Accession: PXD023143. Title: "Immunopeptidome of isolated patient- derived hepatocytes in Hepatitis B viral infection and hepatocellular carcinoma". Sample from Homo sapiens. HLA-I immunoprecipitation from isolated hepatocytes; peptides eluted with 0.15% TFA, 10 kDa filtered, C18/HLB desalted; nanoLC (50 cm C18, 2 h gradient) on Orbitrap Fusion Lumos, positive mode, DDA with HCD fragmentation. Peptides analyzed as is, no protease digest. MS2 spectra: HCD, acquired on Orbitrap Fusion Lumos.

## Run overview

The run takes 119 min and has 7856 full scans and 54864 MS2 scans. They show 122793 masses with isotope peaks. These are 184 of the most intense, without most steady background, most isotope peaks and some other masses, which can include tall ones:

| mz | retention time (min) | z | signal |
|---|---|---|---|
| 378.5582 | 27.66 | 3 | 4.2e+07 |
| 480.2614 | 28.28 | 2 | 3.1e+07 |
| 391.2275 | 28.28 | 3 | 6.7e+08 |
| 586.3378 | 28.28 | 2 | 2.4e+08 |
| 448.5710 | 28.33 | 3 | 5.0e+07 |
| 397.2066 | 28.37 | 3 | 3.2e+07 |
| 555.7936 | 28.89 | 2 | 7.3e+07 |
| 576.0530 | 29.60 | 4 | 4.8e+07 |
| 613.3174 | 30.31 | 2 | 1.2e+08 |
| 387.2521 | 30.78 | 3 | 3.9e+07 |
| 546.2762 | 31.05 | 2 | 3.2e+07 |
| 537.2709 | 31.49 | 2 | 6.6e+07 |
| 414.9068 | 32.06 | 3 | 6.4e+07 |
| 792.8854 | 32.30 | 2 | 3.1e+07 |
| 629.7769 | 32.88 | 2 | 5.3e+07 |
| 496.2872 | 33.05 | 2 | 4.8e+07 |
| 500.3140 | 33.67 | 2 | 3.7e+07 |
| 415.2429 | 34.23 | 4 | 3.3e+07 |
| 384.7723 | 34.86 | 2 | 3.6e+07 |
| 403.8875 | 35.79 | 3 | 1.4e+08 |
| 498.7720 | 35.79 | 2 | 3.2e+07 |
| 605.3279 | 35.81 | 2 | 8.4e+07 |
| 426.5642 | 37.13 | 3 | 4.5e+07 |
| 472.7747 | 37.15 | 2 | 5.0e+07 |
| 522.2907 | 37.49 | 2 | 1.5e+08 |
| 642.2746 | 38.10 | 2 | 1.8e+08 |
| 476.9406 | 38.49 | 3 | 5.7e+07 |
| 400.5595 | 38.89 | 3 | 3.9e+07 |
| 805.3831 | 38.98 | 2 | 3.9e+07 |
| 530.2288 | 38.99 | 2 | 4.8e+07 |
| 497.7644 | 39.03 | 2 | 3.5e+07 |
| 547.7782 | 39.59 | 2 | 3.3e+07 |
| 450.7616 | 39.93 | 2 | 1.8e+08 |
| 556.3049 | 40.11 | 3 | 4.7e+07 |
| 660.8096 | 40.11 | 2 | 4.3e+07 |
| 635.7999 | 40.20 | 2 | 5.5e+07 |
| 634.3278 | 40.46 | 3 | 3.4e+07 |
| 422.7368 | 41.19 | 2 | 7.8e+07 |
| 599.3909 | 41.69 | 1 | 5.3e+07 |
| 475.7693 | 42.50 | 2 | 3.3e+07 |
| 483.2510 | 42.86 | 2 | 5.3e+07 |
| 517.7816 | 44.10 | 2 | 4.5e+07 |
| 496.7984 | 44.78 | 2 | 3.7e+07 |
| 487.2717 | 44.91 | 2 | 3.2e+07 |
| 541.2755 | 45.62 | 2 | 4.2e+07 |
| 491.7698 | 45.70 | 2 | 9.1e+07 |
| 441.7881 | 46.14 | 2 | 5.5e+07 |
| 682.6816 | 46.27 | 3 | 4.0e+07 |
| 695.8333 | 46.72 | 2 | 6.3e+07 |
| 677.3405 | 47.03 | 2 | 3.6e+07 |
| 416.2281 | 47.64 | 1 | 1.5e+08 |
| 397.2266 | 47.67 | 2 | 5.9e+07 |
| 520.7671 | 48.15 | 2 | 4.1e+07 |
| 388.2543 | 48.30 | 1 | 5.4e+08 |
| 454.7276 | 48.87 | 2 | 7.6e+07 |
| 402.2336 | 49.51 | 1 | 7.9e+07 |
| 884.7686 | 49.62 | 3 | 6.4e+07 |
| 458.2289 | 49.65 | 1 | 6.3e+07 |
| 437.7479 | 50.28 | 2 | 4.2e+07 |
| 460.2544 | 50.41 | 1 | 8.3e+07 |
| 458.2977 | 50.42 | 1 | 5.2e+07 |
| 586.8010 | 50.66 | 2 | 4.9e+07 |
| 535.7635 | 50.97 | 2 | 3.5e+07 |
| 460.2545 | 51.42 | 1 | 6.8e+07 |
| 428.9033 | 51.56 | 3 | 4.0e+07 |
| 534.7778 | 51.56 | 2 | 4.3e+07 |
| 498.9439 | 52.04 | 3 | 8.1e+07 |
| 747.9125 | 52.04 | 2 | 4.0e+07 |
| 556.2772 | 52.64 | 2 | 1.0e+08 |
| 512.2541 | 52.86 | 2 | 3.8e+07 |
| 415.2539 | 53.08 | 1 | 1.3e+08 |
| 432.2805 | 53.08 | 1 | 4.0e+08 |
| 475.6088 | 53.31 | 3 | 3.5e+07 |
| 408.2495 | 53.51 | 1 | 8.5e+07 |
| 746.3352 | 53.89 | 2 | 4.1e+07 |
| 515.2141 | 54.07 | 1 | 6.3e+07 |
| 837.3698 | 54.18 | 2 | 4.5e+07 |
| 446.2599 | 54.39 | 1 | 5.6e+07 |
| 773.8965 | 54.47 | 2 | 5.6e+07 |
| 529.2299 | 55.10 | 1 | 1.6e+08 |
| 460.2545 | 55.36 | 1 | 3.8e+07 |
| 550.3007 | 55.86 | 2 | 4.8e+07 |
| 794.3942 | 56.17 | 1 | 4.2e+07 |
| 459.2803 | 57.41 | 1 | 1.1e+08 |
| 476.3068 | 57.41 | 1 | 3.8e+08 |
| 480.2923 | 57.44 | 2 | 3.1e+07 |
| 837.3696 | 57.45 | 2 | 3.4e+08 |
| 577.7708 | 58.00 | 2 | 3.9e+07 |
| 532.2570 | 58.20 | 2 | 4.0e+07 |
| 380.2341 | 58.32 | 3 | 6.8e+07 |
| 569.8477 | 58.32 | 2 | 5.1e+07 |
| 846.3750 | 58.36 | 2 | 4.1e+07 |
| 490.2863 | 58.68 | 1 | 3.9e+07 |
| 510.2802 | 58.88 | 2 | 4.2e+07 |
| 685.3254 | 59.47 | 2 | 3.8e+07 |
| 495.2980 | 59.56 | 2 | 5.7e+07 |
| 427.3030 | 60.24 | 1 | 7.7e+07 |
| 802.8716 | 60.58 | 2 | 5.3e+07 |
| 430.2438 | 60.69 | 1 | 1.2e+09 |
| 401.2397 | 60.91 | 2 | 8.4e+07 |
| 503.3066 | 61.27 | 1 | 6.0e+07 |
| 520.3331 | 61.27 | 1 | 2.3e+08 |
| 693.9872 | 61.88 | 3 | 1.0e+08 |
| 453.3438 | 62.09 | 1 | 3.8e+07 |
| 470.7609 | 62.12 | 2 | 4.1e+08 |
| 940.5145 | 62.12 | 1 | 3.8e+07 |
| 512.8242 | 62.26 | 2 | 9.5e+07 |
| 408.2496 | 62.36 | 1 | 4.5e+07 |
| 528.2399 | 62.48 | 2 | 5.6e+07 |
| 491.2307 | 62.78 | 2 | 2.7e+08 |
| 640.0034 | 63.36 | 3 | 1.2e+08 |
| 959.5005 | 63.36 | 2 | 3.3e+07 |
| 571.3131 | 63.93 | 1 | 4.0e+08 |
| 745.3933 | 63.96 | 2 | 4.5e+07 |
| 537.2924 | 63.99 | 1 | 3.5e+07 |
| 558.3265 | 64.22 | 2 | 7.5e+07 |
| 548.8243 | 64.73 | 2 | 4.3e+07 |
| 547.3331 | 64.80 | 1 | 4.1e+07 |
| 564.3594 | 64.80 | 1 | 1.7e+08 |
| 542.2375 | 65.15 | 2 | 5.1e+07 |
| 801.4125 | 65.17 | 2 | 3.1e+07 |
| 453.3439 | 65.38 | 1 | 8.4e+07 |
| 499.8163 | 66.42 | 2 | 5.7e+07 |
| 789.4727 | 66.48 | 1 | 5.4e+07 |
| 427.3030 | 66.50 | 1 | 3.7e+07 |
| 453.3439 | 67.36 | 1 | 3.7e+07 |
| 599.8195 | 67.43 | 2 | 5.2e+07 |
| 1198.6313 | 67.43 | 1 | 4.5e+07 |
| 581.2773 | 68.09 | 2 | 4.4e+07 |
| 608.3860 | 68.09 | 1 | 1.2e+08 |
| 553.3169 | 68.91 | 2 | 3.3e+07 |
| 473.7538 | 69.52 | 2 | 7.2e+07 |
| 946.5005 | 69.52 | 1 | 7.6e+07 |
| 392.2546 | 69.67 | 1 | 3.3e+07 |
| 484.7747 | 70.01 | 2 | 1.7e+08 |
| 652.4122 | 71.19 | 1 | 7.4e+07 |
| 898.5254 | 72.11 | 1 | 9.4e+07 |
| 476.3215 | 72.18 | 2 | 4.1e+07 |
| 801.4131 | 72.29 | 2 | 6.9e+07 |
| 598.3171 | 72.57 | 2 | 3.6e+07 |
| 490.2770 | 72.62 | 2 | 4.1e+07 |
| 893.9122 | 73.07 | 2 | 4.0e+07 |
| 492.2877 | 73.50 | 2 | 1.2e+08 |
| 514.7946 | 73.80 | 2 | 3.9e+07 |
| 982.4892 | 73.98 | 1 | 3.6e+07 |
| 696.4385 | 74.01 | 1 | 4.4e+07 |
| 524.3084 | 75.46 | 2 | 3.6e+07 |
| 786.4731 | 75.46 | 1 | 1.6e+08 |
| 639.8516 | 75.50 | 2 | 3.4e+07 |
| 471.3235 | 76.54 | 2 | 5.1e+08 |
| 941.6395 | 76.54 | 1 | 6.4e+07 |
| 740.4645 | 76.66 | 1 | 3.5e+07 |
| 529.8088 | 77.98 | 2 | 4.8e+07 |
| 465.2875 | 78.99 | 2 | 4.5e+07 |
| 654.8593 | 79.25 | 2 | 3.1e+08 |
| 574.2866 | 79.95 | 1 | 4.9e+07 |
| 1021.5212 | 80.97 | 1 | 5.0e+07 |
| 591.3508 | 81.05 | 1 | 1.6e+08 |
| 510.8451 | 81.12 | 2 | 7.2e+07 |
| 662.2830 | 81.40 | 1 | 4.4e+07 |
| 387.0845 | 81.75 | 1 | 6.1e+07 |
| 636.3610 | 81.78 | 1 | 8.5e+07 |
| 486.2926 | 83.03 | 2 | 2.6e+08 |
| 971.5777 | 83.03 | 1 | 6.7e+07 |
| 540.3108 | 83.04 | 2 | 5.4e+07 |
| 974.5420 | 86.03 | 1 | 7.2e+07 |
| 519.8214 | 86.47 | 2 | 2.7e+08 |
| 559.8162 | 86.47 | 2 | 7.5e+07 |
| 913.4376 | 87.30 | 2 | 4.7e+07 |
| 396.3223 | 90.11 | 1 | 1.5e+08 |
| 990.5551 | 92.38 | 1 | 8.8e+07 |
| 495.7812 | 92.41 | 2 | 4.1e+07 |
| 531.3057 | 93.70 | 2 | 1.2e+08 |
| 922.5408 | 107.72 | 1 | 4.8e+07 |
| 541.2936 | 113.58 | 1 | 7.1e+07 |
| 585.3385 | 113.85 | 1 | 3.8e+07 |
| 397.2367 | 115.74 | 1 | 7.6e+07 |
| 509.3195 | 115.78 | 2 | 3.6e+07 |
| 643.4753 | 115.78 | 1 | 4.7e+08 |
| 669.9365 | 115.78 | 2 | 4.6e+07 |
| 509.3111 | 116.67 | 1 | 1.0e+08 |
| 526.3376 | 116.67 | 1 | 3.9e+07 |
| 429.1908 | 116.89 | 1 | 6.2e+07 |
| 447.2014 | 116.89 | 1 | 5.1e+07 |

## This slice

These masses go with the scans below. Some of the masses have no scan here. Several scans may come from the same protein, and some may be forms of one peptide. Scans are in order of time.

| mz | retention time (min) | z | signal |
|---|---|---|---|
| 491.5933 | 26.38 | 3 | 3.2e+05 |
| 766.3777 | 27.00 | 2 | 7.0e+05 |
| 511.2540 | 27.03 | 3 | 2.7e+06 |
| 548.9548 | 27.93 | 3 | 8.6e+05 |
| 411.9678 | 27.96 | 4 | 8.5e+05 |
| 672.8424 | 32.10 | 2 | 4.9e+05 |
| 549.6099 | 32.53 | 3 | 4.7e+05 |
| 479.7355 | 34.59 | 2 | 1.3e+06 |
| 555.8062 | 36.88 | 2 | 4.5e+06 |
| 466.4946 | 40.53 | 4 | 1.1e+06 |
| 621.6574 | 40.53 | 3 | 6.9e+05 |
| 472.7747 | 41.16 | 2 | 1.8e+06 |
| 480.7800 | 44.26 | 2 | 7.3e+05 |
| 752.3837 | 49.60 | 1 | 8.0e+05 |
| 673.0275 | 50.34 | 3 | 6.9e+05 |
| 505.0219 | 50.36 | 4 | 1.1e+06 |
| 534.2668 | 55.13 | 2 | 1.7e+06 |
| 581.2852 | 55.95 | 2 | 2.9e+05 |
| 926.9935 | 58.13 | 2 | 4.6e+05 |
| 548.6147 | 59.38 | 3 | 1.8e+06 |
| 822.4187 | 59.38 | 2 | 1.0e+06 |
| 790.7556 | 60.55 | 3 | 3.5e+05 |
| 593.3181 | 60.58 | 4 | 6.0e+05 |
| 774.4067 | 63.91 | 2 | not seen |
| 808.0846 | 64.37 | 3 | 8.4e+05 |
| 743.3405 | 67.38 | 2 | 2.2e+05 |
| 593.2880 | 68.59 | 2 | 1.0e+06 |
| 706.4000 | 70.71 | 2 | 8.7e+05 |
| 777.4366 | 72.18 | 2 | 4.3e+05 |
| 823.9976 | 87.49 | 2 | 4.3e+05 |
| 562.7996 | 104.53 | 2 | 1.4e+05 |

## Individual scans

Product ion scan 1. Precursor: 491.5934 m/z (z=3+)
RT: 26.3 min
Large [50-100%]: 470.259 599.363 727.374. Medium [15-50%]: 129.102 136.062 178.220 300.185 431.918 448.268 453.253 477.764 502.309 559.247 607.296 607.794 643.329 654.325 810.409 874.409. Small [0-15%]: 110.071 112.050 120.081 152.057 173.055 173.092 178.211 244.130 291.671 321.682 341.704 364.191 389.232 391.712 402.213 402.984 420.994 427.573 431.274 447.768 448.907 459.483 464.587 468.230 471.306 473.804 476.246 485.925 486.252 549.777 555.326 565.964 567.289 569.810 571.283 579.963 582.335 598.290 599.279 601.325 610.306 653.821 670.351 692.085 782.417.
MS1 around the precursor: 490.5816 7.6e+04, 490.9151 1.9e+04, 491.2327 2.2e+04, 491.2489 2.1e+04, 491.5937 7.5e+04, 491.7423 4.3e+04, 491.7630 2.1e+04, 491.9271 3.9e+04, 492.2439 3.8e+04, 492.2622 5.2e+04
Fragment matches:
y3 +KRQ: 431.274
y4 +A: 502.309
y5 +P: 599.363
y5^2: 300.185
y7^2 +GM[Oxidation]: 402.213
y12^3: 453.253
b2 +DG: 173.055
b5 +ERL: 571.283
b6 +V: 670.351
b7 +G: 727.374
b7^2: 364.191
b8 +M[Oxidation]: 874.409
y5-NH3: 582.335
y5-NH3^2: 291.671
b8-CH4SO: 810.409
parent-CH4SO^3: 470.259
Peptide: DGERLVGM[Oxidation]PAKRQ (99%)
Source protein: Stress-70 protein, mitochondrial (HSPA9, P38646)

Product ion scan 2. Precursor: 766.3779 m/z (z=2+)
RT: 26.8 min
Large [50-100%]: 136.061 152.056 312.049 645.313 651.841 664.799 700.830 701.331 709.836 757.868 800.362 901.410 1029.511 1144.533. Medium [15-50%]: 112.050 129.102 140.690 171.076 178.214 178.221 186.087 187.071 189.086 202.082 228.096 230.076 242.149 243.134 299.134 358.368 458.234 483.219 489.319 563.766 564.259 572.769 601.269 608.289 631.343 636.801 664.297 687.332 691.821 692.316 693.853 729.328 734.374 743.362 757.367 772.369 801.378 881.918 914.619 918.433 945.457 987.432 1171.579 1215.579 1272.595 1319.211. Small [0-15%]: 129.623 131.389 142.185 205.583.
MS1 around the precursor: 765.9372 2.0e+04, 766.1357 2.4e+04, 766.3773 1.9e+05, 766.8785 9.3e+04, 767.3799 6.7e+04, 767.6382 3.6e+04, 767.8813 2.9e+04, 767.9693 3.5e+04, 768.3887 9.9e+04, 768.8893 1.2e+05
Fragment matches:
y6: 631.343
y12^2: 651.841
b2 +ND: 230.076
b5 +SQR: 601.269
b6 +Q: 729.328
b7 +A: 800.362
b8 +T: 901.410
b9 +K: 1029.511
b10 +D: 1144.533
b10^2: 572.769
b11 +A: 1215.579
b11^2: 608.289
b12 +G: 1272.595
b12^2: 636.801
b13^2 +Q: 700.830
y2-H2O: 242.149
y2-NH3: 243.134
b10-H2O^2: 563.766
b10-NH3^2: 564.259
b13-H2O^2: 691.821
b13-NH3^2: 692.316
a2: 202.082
a6: 701.331
a7: 772.369
parent-H2O^2: 757.367
parent-NH3^2: 757.868
GQ internal: 186.087
DA internal: 187.071
Peptide: NDSQRQATKDAGQI (99%)
Source protein: Stress-70 protein, mitochondrial (HSPA9, P38646)

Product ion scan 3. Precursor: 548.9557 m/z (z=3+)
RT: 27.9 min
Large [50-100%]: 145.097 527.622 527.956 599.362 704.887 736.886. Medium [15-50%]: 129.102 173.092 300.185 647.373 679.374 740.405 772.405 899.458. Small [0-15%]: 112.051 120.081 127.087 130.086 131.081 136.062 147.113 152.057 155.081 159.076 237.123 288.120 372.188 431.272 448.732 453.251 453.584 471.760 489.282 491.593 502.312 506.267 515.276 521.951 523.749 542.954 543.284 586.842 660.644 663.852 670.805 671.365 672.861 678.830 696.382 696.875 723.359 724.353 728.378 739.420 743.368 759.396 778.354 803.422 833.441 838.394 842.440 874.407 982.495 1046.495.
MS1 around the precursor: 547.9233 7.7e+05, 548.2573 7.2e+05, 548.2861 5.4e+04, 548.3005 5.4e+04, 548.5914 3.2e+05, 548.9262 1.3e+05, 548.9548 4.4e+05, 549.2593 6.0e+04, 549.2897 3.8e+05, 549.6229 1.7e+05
Compared with scan 1, the neutral mass is about 172.09 Da heavier. The peaks in common include that scan's y3, y4, y5, y5^2 and y12^3. Moved by the same mass: scan 1's b5 to 743.368 (b7 here), b6 to 842.440 (b8 here), b7 to 899.458 (b9 here), b8 to 1046.495 (b10 here).
Fragment matches:
y3 +KRQ: 431.272
y4 +A: 502.312
y5 +P: 599.362
y5^2: 300.185
y7 +GM[Oxidation]: 803.422
y12^2: 679.374
y12^3: 453.251
y13^2 +D: 736.886
y13^3: 491.593
y14^2 +A: 772.405
y14^3: 515.276
b2 +TA: 173.092
b3 +D: 288.120
b7: 743.368
b7^2: 372.188
b8 +V: 842.440
b9 +G: 899.458
b10 +M[Oxidation]: 1046.495
b10^2: 523.749
y7-CH4SO: 739.420
y12-CH4SO^2: 647.373
y13-CH4SO^2: 704.887
y13-NH3^2: 728.378
y14-CH4SO^2: 740.405
b2-H2O: 155.081
b10-CH4SO: 982.495
a2: 145.097
parent-CH4SO^3: 527.622
parent-H2O^3: 542.954
parent-NH3^3: 543.284
y12^3+i: 453.584
parent-CH4SO^3+i: 527.956
Peptide: TADGERLVGM[Oxidation]PAKRQ (99%)
Source protein: Stress-70 protein, mitochondrial (HSPA9, P38646)

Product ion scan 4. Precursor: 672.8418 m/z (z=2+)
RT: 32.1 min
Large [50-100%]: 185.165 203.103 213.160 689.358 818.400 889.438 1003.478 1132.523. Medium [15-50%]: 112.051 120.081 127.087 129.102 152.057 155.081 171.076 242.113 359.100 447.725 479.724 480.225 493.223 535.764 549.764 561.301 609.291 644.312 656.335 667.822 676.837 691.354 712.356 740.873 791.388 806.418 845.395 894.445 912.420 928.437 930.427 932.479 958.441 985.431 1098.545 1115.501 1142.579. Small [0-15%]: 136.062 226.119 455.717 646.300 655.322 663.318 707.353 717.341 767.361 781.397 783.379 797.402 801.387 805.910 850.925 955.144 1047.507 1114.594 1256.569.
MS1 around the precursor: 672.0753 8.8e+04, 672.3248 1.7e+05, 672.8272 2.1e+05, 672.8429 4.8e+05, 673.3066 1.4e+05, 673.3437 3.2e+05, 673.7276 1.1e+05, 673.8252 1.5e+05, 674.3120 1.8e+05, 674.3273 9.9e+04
Fragment matches:
y2 +PS: 203.103
y5 +RTT: 561.301
y7 +GA: 689.358
y8 +E: 818.400
y9 +A: 889.438
y10 +N: 1003.478
y11 +E: 1132.523
b2 +VL: 213.160
b11: 1142.579
y11-NH3: 1115.501
b8-NH3: 767.361
a2: 185.165
Peptide: VLENAEGARTTPS (99%)
Source protein: Stress-70 protein, mitochondrial (HSPA9, P38646)

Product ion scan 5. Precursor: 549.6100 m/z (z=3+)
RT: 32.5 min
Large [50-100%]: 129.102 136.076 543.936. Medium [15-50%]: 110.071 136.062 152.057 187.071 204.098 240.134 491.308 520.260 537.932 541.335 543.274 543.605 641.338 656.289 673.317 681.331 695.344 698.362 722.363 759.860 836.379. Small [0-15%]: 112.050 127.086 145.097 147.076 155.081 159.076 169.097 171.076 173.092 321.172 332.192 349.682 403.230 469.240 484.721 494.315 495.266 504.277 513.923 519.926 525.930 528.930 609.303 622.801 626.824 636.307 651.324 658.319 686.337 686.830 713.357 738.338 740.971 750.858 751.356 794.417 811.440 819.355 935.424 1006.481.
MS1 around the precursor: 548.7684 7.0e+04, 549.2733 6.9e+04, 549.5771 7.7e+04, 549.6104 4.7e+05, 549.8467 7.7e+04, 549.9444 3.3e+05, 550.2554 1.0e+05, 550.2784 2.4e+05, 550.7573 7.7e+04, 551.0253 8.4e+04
Fragment matches:
y2 +NA: 204.098
y3 +K: 332.192
y4 +A: 403.230
y5 +T: 504.277
y6 +H: 641.338
y6^2: 321.172
y7 +G: 698.362
y7^2: 349.682
y8 +L: 811.440
y11^2 +ENY: 609.303
y13^2 +TA: 695.344
y14^2 +E: 759.860
b6: 673.317
b7 +Y: 836.379
b9 +LG: 1006.481
b11^2 +HT: 622.801
b12^2 +A: 658.319
b13^2 +K: 722.363
y2-NH3: 187.071
y7-NH3: 681.331
y8-NH3: 794.417
y12-NH3^2: 636.307
y13-H2O^2: 686.337
y13-NH3^2: 686.830
y14-H2O^2: 750.858
y14-NH3^2: 751.356
b2-H2O: 240.134
b6-NH3: 656.289
b7-NH3: 819.355
b13-H2O^2: 713.357
parent-H2O^3: 543.605
parent-NH3^3: 543.936
TA-CO internal: 145.097
TA-H2O internal: 155.081
TA internal: 173.092
imm. H: 110.071
imm. Y: 136.076
Peptide: KETAENYLGHTAKNA (99%)
Source protein: Stress-70 protein, mitochondrial (HSPA9, P38646)

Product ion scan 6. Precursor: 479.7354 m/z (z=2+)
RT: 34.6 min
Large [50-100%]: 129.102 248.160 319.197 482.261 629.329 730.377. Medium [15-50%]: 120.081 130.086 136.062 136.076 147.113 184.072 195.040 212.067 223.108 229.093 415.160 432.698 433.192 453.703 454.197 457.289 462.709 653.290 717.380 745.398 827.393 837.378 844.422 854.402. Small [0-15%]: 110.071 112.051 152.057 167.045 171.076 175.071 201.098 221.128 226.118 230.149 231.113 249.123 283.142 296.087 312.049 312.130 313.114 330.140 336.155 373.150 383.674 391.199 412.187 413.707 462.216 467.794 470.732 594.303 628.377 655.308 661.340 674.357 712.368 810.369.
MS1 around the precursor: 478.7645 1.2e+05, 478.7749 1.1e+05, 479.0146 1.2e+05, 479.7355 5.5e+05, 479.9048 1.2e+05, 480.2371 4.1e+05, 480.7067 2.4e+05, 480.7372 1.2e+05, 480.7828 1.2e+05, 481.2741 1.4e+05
Fragment matches:
y1 +K: 147.113
y2 +T: 248.160
y3 +A: 319.197
y4 +Y: 482.261
y5 +F: 629.329
y6 +T: 730.377
y7 +N: 844.422
b2 +NN: 229.093
b3 +T: 330.140
y1-H2O: 129.102
y1-NH3: 130.086
y2-H2O: 230.149
y6-H2O: 712.368
y7-NH3: 827.393
y7-H2O^2: 413.707
b2-NH3: 212.067
b3-H2O: 312.130
b3-NH3: 313.114
a2: 201.098
parent-H2O^2: 470.732
TF-CO internal: 221.128
TF-H2O internal: 231.113
TF internal: 249.123
YAT internal: 336.155
TFY internal: 412.187
imm. F: 120.081
imm. Y: 136.076
Peptide: NNTFYATK (99%)
Source protein: Stress-70 protein, mitochondrial (HSPA9, P38646)

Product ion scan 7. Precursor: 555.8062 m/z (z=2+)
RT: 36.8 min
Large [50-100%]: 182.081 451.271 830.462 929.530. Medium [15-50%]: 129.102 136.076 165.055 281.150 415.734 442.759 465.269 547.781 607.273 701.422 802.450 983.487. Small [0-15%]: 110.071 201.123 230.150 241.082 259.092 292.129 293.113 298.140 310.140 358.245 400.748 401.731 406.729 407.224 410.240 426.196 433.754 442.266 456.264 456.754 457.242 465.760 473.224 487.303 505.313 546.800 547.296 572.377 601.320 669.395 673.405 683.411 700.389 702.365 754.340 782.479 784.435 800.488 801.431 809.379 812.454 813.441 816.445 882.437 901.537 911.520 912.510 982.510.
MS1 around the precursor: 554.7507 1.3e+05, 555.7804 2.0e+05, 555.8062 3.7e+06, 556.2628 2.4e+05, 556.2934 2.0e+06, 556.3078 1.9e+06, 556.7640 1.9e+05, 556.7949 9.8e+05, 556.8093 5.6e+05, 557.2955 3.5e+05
Fragment matches:
y1 +Y: 182.081
y2 +V: 281.150
y8: 982.510
b2 +KT: 230.150
b3 +K: 358.245
b5 +TI: 572.377
b6 +E: 701.422
b7 +E: 830.462
b7^2: 415.734
b8 +V: 929.530
b8^2: 465.269
b4-NH3: 442.266
b6-H2O: 683.411
b7-H2O: 812.454
b7-NH3: 813.441
b7-H2O^2: 406.729
b7-NH3^2: 407.224
b8-H2O: 911.520
b8-NH3: 912.510
b8-H2O^2: 456.264
b8-NH3^2: 456.754
a8: 901.537
parent-H2O^2: 546.800
parent-NH3^2: 547.296
EE-H2O internal: 241.082
EE internal: 259.092
TIEE internal: 473.224
imm. Y: 136.076
Peptide: KTKTIEEVY (99%)
Source protein: Protein NOXP20 (FAM114A1, Q8IWE2)
Likely also present: KTKFPAEQY (2+), giving y2 310.140, b4 505.313, y5 607.273, b6 673.405, y6 754.340, b7 802.450, y7 882.437, y8 983.487

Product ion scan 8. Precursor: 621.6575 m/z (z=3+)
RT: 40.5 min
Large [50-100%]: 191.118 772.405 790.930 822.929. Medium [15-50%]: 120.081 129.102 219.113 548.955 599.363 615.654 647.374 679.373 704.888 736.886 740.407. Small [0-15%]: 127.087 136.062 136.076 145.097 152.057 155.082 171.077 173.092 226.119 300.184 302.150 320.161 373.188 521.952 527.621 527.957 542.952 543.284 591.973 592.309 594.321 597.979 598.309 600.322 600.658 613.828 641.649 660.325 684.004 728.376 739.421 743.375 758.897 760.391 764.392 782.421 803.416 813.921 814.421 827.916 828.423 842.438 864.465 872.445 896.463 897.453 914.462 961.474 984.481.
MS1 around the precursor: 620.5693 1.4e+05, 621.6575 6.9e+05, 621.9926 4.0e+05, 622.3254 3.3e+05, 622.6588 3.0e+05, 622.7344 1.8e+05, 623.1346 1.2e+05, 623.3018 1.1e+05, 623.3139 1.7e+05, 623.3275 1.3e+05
Compared with scan 3, this peptide measures about 218.11 Da heavier. The peaks in common include that scan's y5, y5^2, y7, y12^2, y13^2 and y14^2. Moved by the same mass: that scan's b7 to 961.474 (b9 here).
Fragment matches:
y5: 599.363
y5^2: 300.184
y7 +GM[Oxidation]: 803.416
y12^2: 679.373
y13^2 +D: 736.886
y14^2 +A: 772.405
y15^2 +T: 822.929
y15^3: 548.955
y16^2 +F: 896.463
y16^3: 597.979
b2 +AF: 219.113
b3 +T: 320.161
b9: 961.474
y7-CH4SO: 739.421
y12-CH4SO^2: 647.374
y13-CH4SO^2: 704.888
y13-NH3^2: 728.376
y14-CH4SO^2: 740.407
y15-CH4SO^2: 790.930
y15-H2O^2: 813.921
y15-NH3^2: 814.421
y16-CH4SO^2: 864.465
b3-H2O: 302.150
b4-H2O: 373.188
a2: 191.118
parent-CH4SO^3: 600.322
parent-H2O^3: 615.654
TA-CO internal: 145.097
TA-H2O internal: 155.082
TA internal: 173.092
imm. F: 120.081
y16^3+i: 598.309
parent-CH4SO^3+i: 600.658
Peptide: AFTADGERLVGM[Oxidation]PAKRQ (99%)
Source protein: Stress-70 protein, mitochondrial (HSPA9, P38646)

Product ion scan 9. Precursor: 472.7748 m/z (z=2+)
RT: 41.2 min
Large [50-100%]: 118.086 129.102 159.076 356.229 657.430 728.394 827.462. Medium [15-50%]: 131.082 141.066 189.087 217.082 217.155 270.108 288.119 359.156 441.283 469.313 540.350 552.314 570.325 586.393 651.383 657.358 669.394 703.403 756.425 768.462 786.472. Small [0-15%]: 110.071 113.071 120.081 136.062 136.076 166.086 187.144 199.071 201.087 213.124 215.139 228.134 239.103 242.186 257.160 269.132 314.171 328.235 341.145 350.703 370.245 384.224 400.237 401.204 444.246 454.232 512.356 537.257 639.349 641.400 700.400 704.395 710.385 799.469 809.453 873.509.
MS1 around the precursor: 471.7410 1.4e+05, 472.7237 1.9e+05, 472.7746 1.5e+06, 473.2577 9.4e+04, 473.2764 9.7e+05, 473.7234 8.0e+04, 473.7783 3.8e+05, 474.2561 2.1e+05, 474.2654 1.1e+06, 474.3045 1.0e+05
Fragment matches:
y1 +V: 118.086
y2 +V: 217.155
y6: 586.393
y7 +A: 657.430
y8 +E: 786.472
y9 +S: 873.509
b2 +AS: 159.076
b3 +E: 288.119
b4 +A: 359.156
b7 +IKG: 657.358
b8 +A: 728.394
b9 +V: 827.462
y8-H2O: 768.462
b2-H2O: 141.066
b3-H2O: 270.108
b4-H2O: 341.145
b5-H2O: 454.232
b7-H2O: 639.349
b8-H2O: 710.385
b9-H2O: 809.453
a2: 131.082
a8: 700.400
a9: 799.469
SE-CO internal: 189.087
SE-H2O internal: 199.071
EA internal: 201.087
SE internal: 217.082
GAV internal: 228.134
IK internal: 242.186
KGA internal: 257.160
EAI internal: 314.171
KGAV internal: 356.229
AIKG internal: 370.245
SEAI internal: 401.204
Peptide: ASEAIKGAVV (99%)
Source protein: Stress-70 protein, mitochondrial (HSPA9, P38646)

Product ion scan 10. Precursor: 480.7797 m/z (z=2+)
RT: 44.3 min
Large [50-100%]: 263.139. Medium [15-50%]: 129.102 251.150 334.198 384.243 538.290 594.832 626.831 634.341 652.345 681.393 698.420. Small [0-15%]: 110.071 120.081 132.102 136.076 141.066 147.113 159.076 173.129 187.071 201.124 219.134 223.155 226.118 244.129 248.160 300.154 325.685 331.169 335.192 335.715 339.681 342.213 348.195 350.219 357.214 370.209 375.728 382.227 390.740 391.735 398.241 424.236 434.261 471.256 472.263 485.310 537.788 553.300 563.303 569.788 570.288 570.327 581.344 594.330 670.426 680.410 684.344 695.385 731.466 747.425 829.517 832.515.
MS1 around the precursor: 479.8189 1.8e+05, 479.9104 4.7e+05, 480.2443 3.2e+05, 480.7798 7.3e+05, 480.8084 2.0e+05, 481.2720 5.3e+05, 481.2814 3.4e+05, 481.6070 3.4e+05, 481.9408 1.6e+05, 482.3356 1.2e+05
Fragment matches:
y2 +PF: 263.139
b2 +KD: 244.129
b3 +I: 357.214
b4 +K: 485.310
b6 +NV: 698.420
b7^2 +P: 398.241
b2-H2O: 226.118
b5-H2O: 581.344
b6-H2O: 680.410
b6-NH3: 681.393
a6: 670.426
parent-NH3^2: 472.263
KNV internal: 342.213
DIKN internal: 471.256
imm. F: 120.081
Peptide: KDIKNVPF (99%)
Source protein: Stress-70 protein, mitochondrial (HSPA9, P38646)
Likely also present: PNKQNLIAEVSTK (3+), giving y1 147.113, y2 248.160, y3 335.192, y4 434.261, y5 563.303, y6 634.341, b6 695.385, y7 747.425

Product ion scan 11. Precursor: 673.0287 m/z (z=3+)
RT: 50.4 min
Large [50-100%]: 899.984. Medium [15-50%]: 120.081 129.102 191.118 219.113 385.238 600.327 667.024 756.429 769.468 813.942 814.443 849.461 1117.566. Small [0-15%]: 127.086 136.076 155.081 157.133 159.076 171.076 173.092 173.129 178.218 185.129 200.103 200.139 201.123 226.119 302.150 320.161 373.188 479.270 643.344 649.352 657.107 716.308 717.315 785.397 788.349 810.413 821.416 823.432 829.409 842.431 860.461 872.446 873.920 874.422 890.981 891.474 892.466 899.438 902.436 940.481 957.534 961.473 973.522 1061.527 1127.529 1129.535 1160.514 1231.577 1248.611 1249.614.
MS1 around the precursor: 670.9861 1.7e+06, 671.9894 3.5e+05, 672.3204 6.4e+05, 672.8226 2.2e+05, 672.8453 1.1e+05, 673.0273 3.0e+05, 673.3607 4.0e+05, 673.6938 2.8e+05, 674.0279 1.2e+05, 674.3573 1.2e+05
Against scan 8, this peptide measures about 154.11 Da heavier. Shared peaks include scan 8's b2, b3 and b9. Moved by the same mass, divided by the ion's charge: that scan's y7 to 957.534 (y9 here), y12^2 to 756.429 (y14^2 here), y13^2 to 813.942 (y15^2 here), y14^2 to 849.461 (y16^2 here), y15^2 to 899.984 (y17^2 here).
Fragment matches:
y7: 769.468
y7^2: 385.238
y9 +GM: 957.534
y9^2: 479.270
y14^2: 756.429
y15^2 +D: 813.942
y16^2 +A: 849.461
y17^2 +T: 899.984
y17^3: 600.327
y18^2 +F: 973.522
y18^3: 649.352
b2 +AF: 219.113
b3 +T: 320.161
b9: 961.473
b11 +VG: 1117.566
b12 +M: 1248.611
y17-H2O^2: 890.981
y17-NH3^2: 891.474
b3-H2O: 302.150
b4-H2O: 373.188
b12-NH3: 1231.577
b16-NH3^2: 842.431
a2: 191.118
parent-H2O^3: 667.024
TA-H2O internal: 155.081
TA internal: 173.092
QA internal: 200.103
AK internal: 200.139
imm. F: 120.081
y15^2+i: 814.443
b12+i: 1249.614
Peptide: AFTADGERLVGMPAKRQAV (99%)
Source protein: Stress-70 protein, mitochondrial (HSPA9, P38646)

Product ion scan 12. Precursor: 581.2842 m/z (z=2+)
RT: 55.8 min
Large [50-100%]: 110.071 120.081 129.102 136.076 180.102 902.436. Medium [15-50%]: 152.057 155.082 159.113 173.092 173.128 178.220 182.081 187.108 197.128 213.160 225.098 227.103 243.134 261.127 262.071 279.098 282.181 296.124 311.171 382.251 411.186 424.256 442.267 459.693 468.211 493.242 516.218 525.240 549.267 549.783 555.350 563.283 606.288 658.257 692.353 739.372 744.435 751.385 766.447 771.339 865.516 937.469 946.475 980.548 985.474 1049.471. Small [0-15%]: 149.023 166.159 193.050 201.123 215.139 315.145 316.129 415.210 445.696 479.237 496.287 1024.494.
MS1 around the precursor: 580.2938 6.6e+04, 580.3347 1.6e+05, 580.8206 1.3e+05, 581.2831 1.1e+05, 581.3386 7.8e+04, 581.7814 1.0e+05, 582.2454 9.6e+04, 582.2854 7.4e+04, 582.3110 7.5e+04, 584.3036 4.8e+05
Fragment matches:
y6: 751.385
y7 +W: 937.469
y8 +S: 1024.494
b2 +HS: 225.098
b3 +W: 411.186
b6 +PIA: 692.353
b7^2 +H: 415.210
b8^2 +Q: 479.237
y2-H2O: 315.145
y2-NH3: 316.129
imm. H: 110.071
Peptide: HSWPIAHQW (90%)
Source protein: Hemopexin (HPX, P02790)

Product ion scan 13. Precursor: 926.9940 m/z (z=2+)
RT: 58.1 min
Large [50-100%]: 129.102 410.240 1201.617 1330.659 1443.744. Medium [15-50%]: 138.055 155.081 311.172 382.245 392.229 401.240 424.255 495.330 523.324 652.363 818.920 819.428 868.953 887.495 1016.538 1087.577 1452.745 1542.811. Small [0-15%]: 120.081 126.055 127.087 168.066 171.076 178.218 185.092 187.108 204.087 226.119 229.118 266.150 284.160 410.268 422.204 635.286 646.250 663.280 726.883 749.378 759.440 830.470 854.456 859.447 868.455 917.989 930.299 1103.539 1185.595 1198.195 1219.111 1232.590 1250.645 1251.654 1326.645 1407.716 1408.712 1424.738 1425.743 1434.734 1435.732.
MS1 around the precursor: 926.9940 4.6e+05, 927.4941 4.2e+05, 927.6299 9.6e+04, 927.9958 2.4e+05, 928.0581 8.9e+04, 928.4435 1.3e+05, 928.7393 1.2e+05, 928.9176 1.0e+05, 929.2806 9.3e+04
Fragment matches:
y4: 401.240
y7 +RTT: 759.440
y8 +A: 830.470
y9 +G: 887.495
y10 +E: 1016.538
y11 +A: 1087.577
y12 +N: 1201.617
y13 +E: 1330.659
y14 +L: 1443.744
y15 +V: 1542.811
b3 +[Gln->pyro-Glu]-QAK: 311.172
b4 +V: 410.240
b5 +L: 523.324
b6 +E: 652.363
b12: 1250.645
b14 +TT: 1452.745
b14^2: 726.883
b16^2 +PS: 818.920
b17^2 +V: 868.455
y14-H2O: 1425.743
b4-H2O: 392.229
b7-NH3: 749.378
b8-H2O: 819.428
b14-H2O: 1434.734
b17-H2O^2: 859.447
a2: 155.081
a4: 382.245
a5: 495.330
parent-H2O^2: 917.989
PS internal: 185.092
SV internal: 187.108
PSV-H2O internal: 266.150
PSV internal: 284.160
b17^2+i: 868.953
b12+i: 1251.654
b14-H2O+i: 1435.732
Peptide: [Gln->pyro-Glu]-QAKVLENAEGARTTPSVV (99%)
Source protein: Stress-70 protein, mitochondrial (HSPA9, P38646)

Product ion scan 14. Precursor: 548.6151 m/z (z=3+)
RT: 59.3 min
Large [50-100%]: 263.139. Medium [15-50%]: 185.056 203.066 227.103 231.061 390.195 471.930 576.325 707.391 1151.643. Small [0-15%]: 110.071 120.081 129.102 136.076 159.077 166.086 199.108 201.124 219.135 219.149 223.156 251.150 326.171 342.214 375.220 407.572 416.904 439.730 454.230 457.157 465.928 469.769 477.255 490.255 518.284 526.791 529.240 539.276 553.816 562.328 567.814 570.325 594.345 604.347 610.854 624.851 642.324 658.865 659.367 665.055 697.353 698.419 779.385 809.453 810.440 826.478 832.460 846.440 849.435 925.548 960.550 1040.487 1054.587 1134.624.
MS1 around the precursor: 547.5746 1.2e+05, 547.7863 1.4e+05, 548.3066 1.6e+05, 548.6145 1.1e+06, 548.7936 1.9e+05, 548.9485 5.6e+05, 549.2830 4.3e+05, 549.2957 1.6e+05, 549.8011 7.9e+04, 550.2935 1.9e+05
Fragment matches:
y1 +F: 166.086
y2 +P: 263.139
y5 +KNV: 604.347
y7 +DI: 832.460
y8 +K: 960.550
y10^2 +VQ: 594.345
y11^2 +E: 658.865
y12^2 +P: 707.391
y12^3: 471.930
b2 +DD: 231.061
b4 +PE: 457.157
b9: 1040.487
a2: 203.066
PEV internal: 326.171
KNV internal: 342.214
PEVQ internal: 454.230
PEVQKD internal: 697.353
imm. F: 120.081
y11^2+i: 659.367
Peptide: DDPEVQKDIKNVPF (99%)
Source protein: Stress-70 protein, mitochondrial (HSPA9, P38646)
Likely also present: HLYDIHVTV (2+), giving y2 219.135, b2 251.150, b4 529.240, b5 642.324, b6 779.385, y7 846.440

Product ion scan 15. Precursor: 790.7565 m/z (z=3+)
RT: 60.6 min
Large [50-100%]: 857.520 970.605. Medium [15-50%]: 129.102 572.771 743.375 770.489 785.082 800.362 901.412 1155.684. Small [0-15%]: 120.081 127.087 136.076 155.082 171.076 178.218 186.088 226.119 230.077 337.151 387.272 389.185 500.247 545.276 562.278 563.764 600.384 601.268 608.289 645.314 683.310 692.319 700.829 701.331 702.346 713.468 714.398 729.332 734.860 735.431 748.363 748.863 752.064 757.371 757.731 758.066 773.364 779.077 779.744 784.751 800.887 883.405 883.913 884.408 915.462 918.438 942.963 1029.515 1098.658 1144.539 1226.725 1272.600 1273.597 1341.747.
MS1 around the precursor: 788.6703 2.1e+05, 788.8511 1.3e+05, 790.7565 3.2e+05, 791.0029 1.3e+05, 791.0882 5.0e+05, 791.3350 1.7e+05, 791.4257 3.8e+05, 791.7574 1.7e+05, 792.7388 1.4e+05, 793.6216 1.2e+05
Relative to scan 2, the neutral mass is about 838.51 Da heavier. Recurring here: that scan's b7, b8, b9, b10, b10^2, b11^2, b12 and b13^2.
Fragment matches:
y3 +LRV: 387.272
y5 +NV: 600.384
y6 +L: 713.468
y7 +G: 770.489
y8 +S: 857.520
y9 +I: 970.605
y10 +Q: 1098.658
y11 +G: 1155.684
y12 +A: 1226.725
y13 +D: 1341.747
y14^2 +K: 735.431
y20^3: 714.398
b2 +ND: 230.077
b5 +SQR: 601.268
b6 +Q: 729.332
b7 +A: 800.362
b8 +T: 901.412
b9 +K: 1029.515
b10 +D: 1144.539
b10^2: 572.771
b11^2 +A: 608.289
b12 +G: 1272.600
b13^2 +Q: 700.829
b14^2 +I: 757.371
b15^2 +S: 800.887
b18^2 +GLN: 942.963
b8-H2O: 883.405
b10-H2O^2: 563.764
b13-NH3^2: 692.319
b14-H2O^2: 748.363
b14-NH3^2: 748.863
a6: 701.331
parent-H2O^3: 784.751
parent-NH3^3: 785.082
GQ internal: 186.088
b12+i: 1273.597
Peptide: NDSQRQATKDAGQISGLNVLRV (99%)
Source protein: Stress-70 protein, mitochondrial (HSPA9, P38646)

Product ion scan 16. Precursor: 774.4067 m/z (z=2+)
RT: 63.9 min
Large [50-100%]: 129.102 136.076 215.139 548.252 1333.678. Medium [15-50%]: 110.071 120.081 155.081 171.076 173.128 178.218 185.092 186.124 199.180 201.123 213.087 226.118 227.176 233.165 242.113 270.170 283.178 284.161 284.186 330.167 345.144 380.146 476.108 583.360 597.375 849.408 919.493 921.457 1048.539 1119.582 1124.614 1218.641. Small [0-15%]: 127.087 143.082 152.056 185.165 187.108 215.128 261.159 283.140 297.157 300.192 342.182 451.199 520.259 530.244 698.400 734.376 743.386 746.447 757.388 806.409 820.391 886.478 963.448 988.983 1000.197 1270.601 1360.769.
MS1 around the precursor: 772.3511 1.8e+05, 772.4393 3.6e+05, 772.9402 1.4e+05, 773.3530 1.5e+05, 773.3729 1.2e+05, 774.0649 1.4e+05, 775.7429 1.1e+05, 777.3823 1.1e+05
Fragment matches:
y2 +PV: 215.139
y3 +D: 330.167
b2 +SL: 201.123
b3 +V: 300.192
b8: 806.409
b9 +L: 919.493
b10 +E: 1048.539
b11 +A: 1119.582
b12 +V: 1218.641
b13 +D: 1333.678
a2: 173.128
ANP internal: 283.140
imm. H: 110.071
Peptide: SLVANPSHLEAVDPV (99%)
Source protein: 2-oxoglutarate dehydrogenase-like, mitochondrial (OGDHL, Q9ULD0)

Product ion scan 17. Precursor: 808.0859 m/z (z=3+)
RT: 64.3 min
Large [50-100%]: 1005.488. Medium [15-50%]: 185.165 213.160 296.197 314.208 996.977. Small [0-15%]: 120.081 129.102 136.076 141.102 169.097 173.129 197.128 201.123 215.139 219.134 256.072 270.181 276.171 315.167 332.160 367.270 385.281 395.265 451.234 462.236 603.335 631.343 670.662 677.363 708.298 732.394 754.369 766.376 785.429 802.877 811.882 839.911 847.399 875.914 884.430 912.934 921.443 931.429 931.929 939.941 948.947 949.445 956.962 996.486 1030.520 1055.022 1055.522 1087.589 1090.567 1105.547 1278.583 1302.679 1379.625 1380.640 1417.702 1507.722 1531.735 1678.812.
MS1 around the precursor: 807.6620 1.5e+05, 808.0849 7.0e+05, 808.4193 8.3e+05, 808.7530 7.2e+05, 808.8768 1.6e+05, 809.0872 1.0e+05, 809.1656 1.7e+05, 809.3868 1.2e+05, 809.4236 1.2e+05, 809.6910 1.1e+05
Fragment matches:
y6: 631.343
y7 +T: 732.394
y10 +RQA: 1087.589
y12 +SQ: 1302.679
y13 +D: 1417.702
y14 +N: 1531.735
y14^2: 766.376
y15 +F: 1678.812
y15^2: 839.911
y16^2 +Y: 921.443
y17^2 +A: 956.962
y18^2 +P: 1005.488
y19^2 +V: 1055.022
y20^2 +T: 1105.547
b2 +VI: 213.160
b3 +T: 314.208
y16-NH3^2: 912.934
y18-H2O^2: 996.486
y18-NH3^2: 996.977
b3-H2O: 296.197
b4-H2O: 395.265
a2: 185.165
PA-CO internal: 141.102
PA internal: 169.097
TV-CO internal: 173.129
VP internal: 197.128
TV internal: 201.123
IT internal: 215.139
KDA internal: 315.167
PAY internal: 332.160
PAYFND internal: 708.298
imm. F: 120.081
imm. Y: 136.076
y19^2+i: 1055.522
Peptide: VITVPAYFNDSQRQATKDAGQI (99%)
Source protein: Stress-70 protein, mitochondrial (HSPA9, P38646)

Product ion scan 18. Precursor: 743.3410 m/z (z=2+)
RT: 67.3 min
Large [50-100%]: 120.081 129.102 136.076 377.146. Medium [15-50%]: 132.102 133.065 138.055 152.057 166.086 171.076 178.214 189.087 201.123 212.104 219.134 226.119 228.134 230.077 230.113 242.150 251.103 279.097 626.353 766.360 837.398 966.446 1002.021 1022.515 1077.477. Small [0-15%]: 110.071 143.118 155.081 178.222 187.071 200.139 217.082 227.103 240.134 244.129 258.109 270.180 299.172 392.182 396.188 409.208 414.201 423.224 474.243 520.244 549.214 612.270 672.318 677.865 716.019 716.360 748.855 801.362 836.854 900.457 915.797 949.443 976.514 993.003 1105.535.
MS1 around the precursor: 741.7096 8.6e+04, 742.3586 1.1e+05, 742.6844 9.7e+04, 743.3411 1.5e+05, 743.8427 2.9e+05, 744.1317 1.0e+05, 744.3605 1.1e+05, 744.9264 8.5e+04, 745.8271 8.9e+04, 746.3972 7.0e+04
Fragment matches:
y1 +F: 166.086
y3 +KE: 423.224
y6 +DLD: 766.360
y7 +A: 837.398
y8 +E: 966.446
b2 +YD: 279.097
b3 +L: 392.182
b4 +Q: 520.244
y9-NH3: 1077.477
a2: 251.103
imm. F: 120.081
imm. Y: 136.076
Peptide: YDLQEADLDKEF (99%)
Source protein: 2-oxoglutarate dehydrogenase-like, mitochondrial (OGDHL, Q9ULD0)

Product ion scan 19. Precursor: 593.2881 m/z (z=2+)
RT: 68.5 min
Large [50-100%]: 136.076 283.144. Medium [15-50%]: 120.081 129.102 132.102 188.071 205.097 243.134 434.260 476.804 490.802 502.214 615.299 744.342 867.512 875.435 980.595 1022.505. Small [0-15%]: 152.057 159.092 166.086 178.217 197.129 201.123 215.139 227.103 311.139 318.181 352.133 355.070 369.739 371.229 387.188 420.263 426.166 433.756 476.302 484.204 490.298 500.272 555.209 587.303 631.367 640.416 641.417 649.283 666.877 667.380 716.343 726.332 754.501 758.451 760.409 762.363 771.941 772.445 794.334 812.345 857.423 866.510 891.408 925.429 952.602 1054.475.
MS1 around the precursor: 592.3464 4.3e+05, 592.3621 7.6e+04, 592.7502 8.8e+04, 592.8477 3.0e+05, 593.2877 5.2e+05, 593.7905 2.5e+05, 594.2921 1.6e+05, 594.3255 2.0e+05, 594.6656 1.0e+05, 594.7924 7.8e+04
Fragment matches:
y1 +L: 132.102
y5: 631.367
y6 +E: 760.409
y7 +D: 875.435
y8 +F: 1022.505
b2 +YF: 311.139
b3 +D: 426.166
b4 +E: 555.209
b6 +KE: 812.345
b7 +L: 925.429
b8 +E: 1054.475
y2-H2O: 243.134
y7-H2O: 857.423
b6-H2O: 794.334
a2: 283.144
KEL internal: 371.229
EKE internal: 387.188
EKEL internal: 500.272
DEKE internal: 502.214
imm. F: 120.081
imm. Y: 136.076
Peptide: YFDEKELEL (99%)
Source protein: NEDD4-like E3 ubiquitin-protein ligase WWP2 (WWP2, O00308)

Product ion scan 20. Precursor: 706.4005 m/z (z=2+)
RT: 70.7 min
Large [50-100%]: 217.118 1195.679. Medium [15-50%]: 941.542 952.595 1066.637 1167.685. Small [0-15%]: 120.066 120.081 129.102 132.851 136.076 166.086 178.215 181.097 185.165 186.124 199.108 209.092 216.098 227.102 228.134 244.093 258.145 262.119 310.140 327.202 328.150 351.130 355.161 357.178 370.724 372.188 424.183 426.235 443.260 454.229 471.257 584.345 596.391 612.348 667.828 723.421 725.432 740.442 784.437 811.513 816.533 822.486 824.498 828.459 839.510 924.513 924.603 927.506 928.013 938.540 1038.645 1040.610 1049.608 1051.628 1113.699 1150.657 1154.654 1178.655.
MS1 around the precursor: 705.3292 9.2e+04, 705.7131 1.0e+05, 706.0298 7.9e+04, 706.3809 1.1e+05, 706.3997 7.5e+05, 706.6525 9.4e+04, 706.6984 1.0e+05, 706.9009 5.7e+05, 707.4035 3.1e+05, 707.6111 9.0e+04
Fragment matches:
y1 +T: 120.066
y2 +P: 217.118
y7: 828.459
y8 +L: 941.542
y9 +V: 1040.610
y10 +N: 1154.654
b3 +SGL: 258.145
b4 +N: 372.188
b5 +V: 471.257
b6 +L: 584.345
b7 +R: 740.442
b7^2: 370.724
b8 +V: 839.510
b9 +I: 952.595
b10 +N: 1066.637
b11 +E: 1195.679
y2-H2O: 199.108
y3-H2O: 328.150
y8-NH3: 924.513
b4-NH3: 355.161
b5-NH3: 454.229
b7-NH3: 723.421
b8-NH3: 822.486
b10-NH3: 1049.608
b11-NH3: 1178.655
a5: 443.260
a8: 811.513
a9: 924.603
a10: 1038.645
a11: 1167.685
EP-H2O internal: 209.092
NE-CO internal: 216.098
EP internal: 227.102
LN internal: 228.134
NE internal: 244.093
LNV internal: 327.202
INE internal: 357.178
Peptide: SGLNVLRVINEPT (99%)
Source protein: Stress-70 protein, mitochondrial (HSPA9, P38646)

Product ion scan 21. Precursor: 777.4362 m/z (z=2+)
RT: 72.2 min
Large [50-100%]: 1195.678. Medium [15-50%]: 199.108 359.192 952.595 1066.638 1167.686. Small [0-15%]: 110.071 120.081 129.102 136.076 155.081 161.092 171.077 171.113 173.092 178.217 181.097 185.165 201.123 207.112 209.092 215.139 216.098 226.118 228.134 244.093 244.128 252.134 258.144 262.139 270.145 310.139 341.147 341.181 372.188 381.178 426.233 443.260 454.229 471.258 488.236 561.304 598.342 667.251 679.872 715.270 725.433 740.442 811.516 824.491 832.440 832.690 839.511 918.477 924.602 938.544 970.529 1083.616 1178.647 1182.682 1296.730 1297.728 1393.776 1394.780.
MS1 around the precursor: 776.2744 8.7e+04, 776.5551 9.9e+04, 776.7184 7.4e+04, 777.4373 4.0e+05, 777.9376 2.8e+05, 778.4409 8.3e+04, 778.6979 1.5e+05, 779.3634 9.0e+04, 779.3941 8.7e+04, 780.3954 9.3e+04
Against scan 20, this peptide measures about 142.07 Da heavier. The peaks in common include that scan's b3, b4, b5, b7, b8, b9, b10 and b11. Moved by the same mass: scan 20's y1 to 262.139 (y3 here), y2 to 359.192 (y4 here), y7 to 970.529 (y9 here), y8 to 1083.616 (y10 here), y9 to 1182.682 (y11 here).
Fragment matches:
y2 +AA: 161.092
y3 +T: 262.139
y4 +P: 359.192
y5 +E: 488.236
y9: 970.529
y10 +L: 1083.616
y11 +V: 1182.682
y12 +N: 1296.730
b3 +SGL: 258.144
b4 +N: 372.188
b5 +V: 471.258
b7 +LR: 740.442
b8 +V: 839.511
b9 +I: 952.595
b10 +N: 1066.638
b11 +E: 1195.678
b11^2: 598.342
b13 +PT: 1393.776
y3-H2O: 244.128
y4-H2O: 341.181
b5-NH3: 454.229
b11-NH3: 1178.647
a5: 443.260
a8: 811.516
a9: 924.602
a11: 1167.686
TA-H2O internal: 155.081
GL internal: 171.113
TA internal: 173.092
PT-H2O internal: 181.097
PT internal: 199.108
NE-CO internal: 216.098
LN internal: 228.134
NE internal: 244.093
PTA-H2O internal: 252.134
PTA internal: 270.145
NEP internal: 341.147
y12+i: 1297.728
b13+i: 1394.780
Peptide: SGLNVLRVINEPTAA (99%)
Source protein: Stress-70 protein, mitochondrial (HSPA9, P38646)

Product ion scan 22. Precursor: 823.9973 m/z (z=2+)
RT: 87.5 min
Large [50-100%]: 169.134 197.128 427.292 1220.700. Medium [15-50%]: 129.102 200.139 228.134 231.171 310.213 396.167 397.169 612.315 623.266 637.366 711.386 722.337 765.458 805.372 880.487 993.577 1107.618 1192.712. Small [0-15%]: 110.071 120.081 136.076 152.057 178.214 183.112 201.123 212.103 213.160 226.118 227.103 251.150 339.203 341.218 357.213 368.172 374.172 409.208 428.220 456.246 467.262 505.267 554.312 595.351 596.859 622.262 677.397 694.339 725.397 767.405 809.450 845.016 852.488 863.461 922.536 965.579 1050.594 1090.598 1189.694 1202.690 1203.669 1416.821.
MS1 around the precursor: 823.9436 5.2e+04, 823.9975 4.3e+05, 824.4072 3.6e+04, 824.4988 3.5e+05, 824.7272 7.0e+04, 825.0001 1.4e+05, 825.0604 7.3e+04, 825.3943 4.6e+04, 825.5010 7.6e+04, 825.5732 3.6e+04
Fragment matches:
y2 +LV: 231.171
y4 +PV: 427.292
b2 +NL: 228.134
b3 +L: 341.218
b4 +D: 456.246
b7 +KPQ: 809.450
b8 +L: 922.536
b9 +Q: 1050.594
b10 +G: 1107.618
b10^2: 554.312
b11 +I: 1220.700
b13 +PV: 1416.821
b14^2 +L: 765.458
y2-H2O: 213.160
b10-NH3: 1090.598
b11-H2O: 1202.690
b11-NH3: 1203.669
a2: 200.139
a11: 1192.712
IPV internal: 310.213
PQL internal: 339.203
LDK internal: 357.213
PQLQ internal: 467.262
PQLQGI internal: 637.366
Peptide: NLLDKPQLQGIPVLV (99%)
Source protein: ADP-ribosylation factor-like protein 8A (ARL8A, Q96BM9) (or a close relative)

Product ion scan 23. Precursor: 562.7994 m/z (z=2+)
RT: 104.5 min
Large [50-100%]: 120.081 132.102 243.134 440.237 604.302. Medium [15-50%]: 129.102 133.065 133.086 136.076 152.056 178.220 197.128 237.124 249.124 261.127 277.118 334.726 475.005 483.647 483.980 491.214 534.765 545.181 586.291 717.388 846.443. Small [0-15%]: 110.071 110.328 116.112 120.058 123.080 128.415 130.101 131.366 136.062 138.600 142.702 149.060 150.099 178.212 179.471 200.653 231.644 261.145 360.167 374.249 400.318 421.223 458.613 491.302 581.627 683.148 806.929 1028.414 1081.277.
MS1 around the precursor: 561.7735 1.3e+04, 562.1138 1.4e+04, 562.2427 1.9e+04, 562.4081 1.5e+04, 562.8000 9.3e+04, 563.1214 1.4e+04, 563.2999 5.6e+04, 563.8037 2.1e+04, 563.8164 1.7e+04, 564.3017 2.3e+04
Fragment matches:
y1 +L: 132.102
y2 +E: 261.145
b2 +M[Oxidation]L: 261.127
b4 +TE: 491.214
b5 +L: 604.302
b6 +L: 717.388
y2-H2O: 243.134
b2-CH4SO: 197.128
b5-H2O: 586.291
b7-H2O: 846.443
imm. F: 120.081
Peptide: M[Oxidation]LTELLFEL (99%)
Source protein: Protein NOXP20 (FAM114A1, Q8IWE2)

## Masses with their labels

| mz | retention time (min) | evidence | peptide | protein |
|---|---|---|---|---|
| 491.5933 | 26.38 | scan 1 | DGERLVGM[Oxidation]PAKRQ | HSPA9 |
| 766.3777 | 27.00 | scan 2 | NDSQRQATKDAGQI | HSPA9 |
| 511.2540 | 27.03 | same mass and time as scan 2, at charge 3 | NDSQRQATKDAGQI | HSPA9 |
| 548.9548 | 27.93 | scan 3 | TADGERLVGM[Oxidation]PAKRQ | HSPA9 |
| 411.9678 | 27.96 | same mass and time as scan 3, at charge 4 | TADGERLVGM[Oxidation]PAKRQ | HSPA9 |
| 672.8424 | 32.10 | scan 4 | VLENAEGARTTPS | HSPA9 |
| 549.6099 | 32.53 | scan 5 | KETAENYLGHTAKNA | HSPA9 |
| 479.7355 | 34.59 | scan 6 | NNTFYATK | HSPA9 |
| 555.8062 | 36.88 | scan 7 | KTKTIEEVY | FAM114A1 |
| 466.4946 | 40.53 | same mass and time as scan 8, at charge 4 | AFTADGERLVGM[Oxidation]PAKRQ | HSPA9 |
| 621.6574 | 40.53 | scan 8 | AFTADGERLVGM[Oxidation]PAKRQ | HSPA9 |
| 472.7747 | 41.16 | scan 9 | ASEAIKGAVV | HSPA9 |
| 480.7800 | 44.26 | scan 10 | KDIKNVPF | HSPA9 |
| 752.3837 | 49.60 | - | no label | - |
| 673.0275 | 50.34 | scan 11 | AFTADGERLVGMPAKRQAV | HSPA9 |
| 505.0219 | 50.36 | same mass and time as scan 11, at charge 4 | AFTADGERLVGMPAKRQAV | HSPA9 |
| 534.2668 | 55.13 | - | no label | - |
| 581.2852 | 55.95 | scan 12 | HSWPIAHQW | HPX |
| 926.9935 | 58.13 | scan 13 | [Gln->pyro-Glu]-QAKVLENAEGARTTPSVV | HSPA9 |
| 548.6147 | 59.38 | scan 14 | DDPEVQKDIKNVPF | HSPA9 |
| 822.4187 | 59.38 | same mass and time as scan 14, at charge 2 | DDPEVQKDIKNVPF | HSPA9 |
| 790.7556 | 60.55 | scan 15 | NDSQRQATKDAGQISGLNVLRV | HSPA9 |
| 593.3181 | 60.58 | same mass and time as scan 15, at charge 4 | NDSQRQATKDAGQISGLNVLRV | HSPA9 |
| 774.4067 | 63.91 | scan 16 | SLVANPSHLEAVDPV | OGDHL |
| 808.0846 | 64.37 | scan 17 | VITVPAYFNDSQRQATKDAGQI | HSPA9 |
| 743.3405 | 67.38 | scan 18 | YDLQEADLDKEF | OGDHL |
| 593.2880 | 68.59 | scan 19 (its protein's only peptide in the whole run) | YFDEKELEL | WWP2 (rests on one peptide) |
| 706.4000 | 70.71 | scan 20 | SGLNVLRVINEPT | HSPA9 |
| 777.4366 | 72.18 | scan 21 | SGLNVLRVINEPTAA | HSPA9 |
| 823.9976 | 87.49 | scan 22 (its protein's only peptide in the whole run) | NLLDKPQLQGIPVLV | ARL8A (or a close relative) (rests on one peptide) |
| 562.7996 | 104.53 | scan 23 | M[Oxidation]LTELLFEL | FAM114A1 |

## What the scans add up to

- Scans 1, 2, 3, 4, 5, 6, 8, 9, 10, 11, 13, 14, 15, 17, 20 and 21: 16 peptides of Stress-70 protein, mitochondrial (HSPA9, P38646). These scans cover residues 47-56, 74-110, 114-121, 129-142 and 175-226 of its 679 residues.
- Scans 7 and 23: 2 peptides of Protein NOXP20 (FAM114A1, Q8IWE2). These scans cover residues 368-376 and 436-444 of its 563 residues.
- Scans 16 and 18: 2 peptides of 2-oxoglutarate dehydrogenase-like, mitochondrial (OGDHL, Q9ULD0). These scans cover residues 162-173 and 356-370 of its 1010 residues.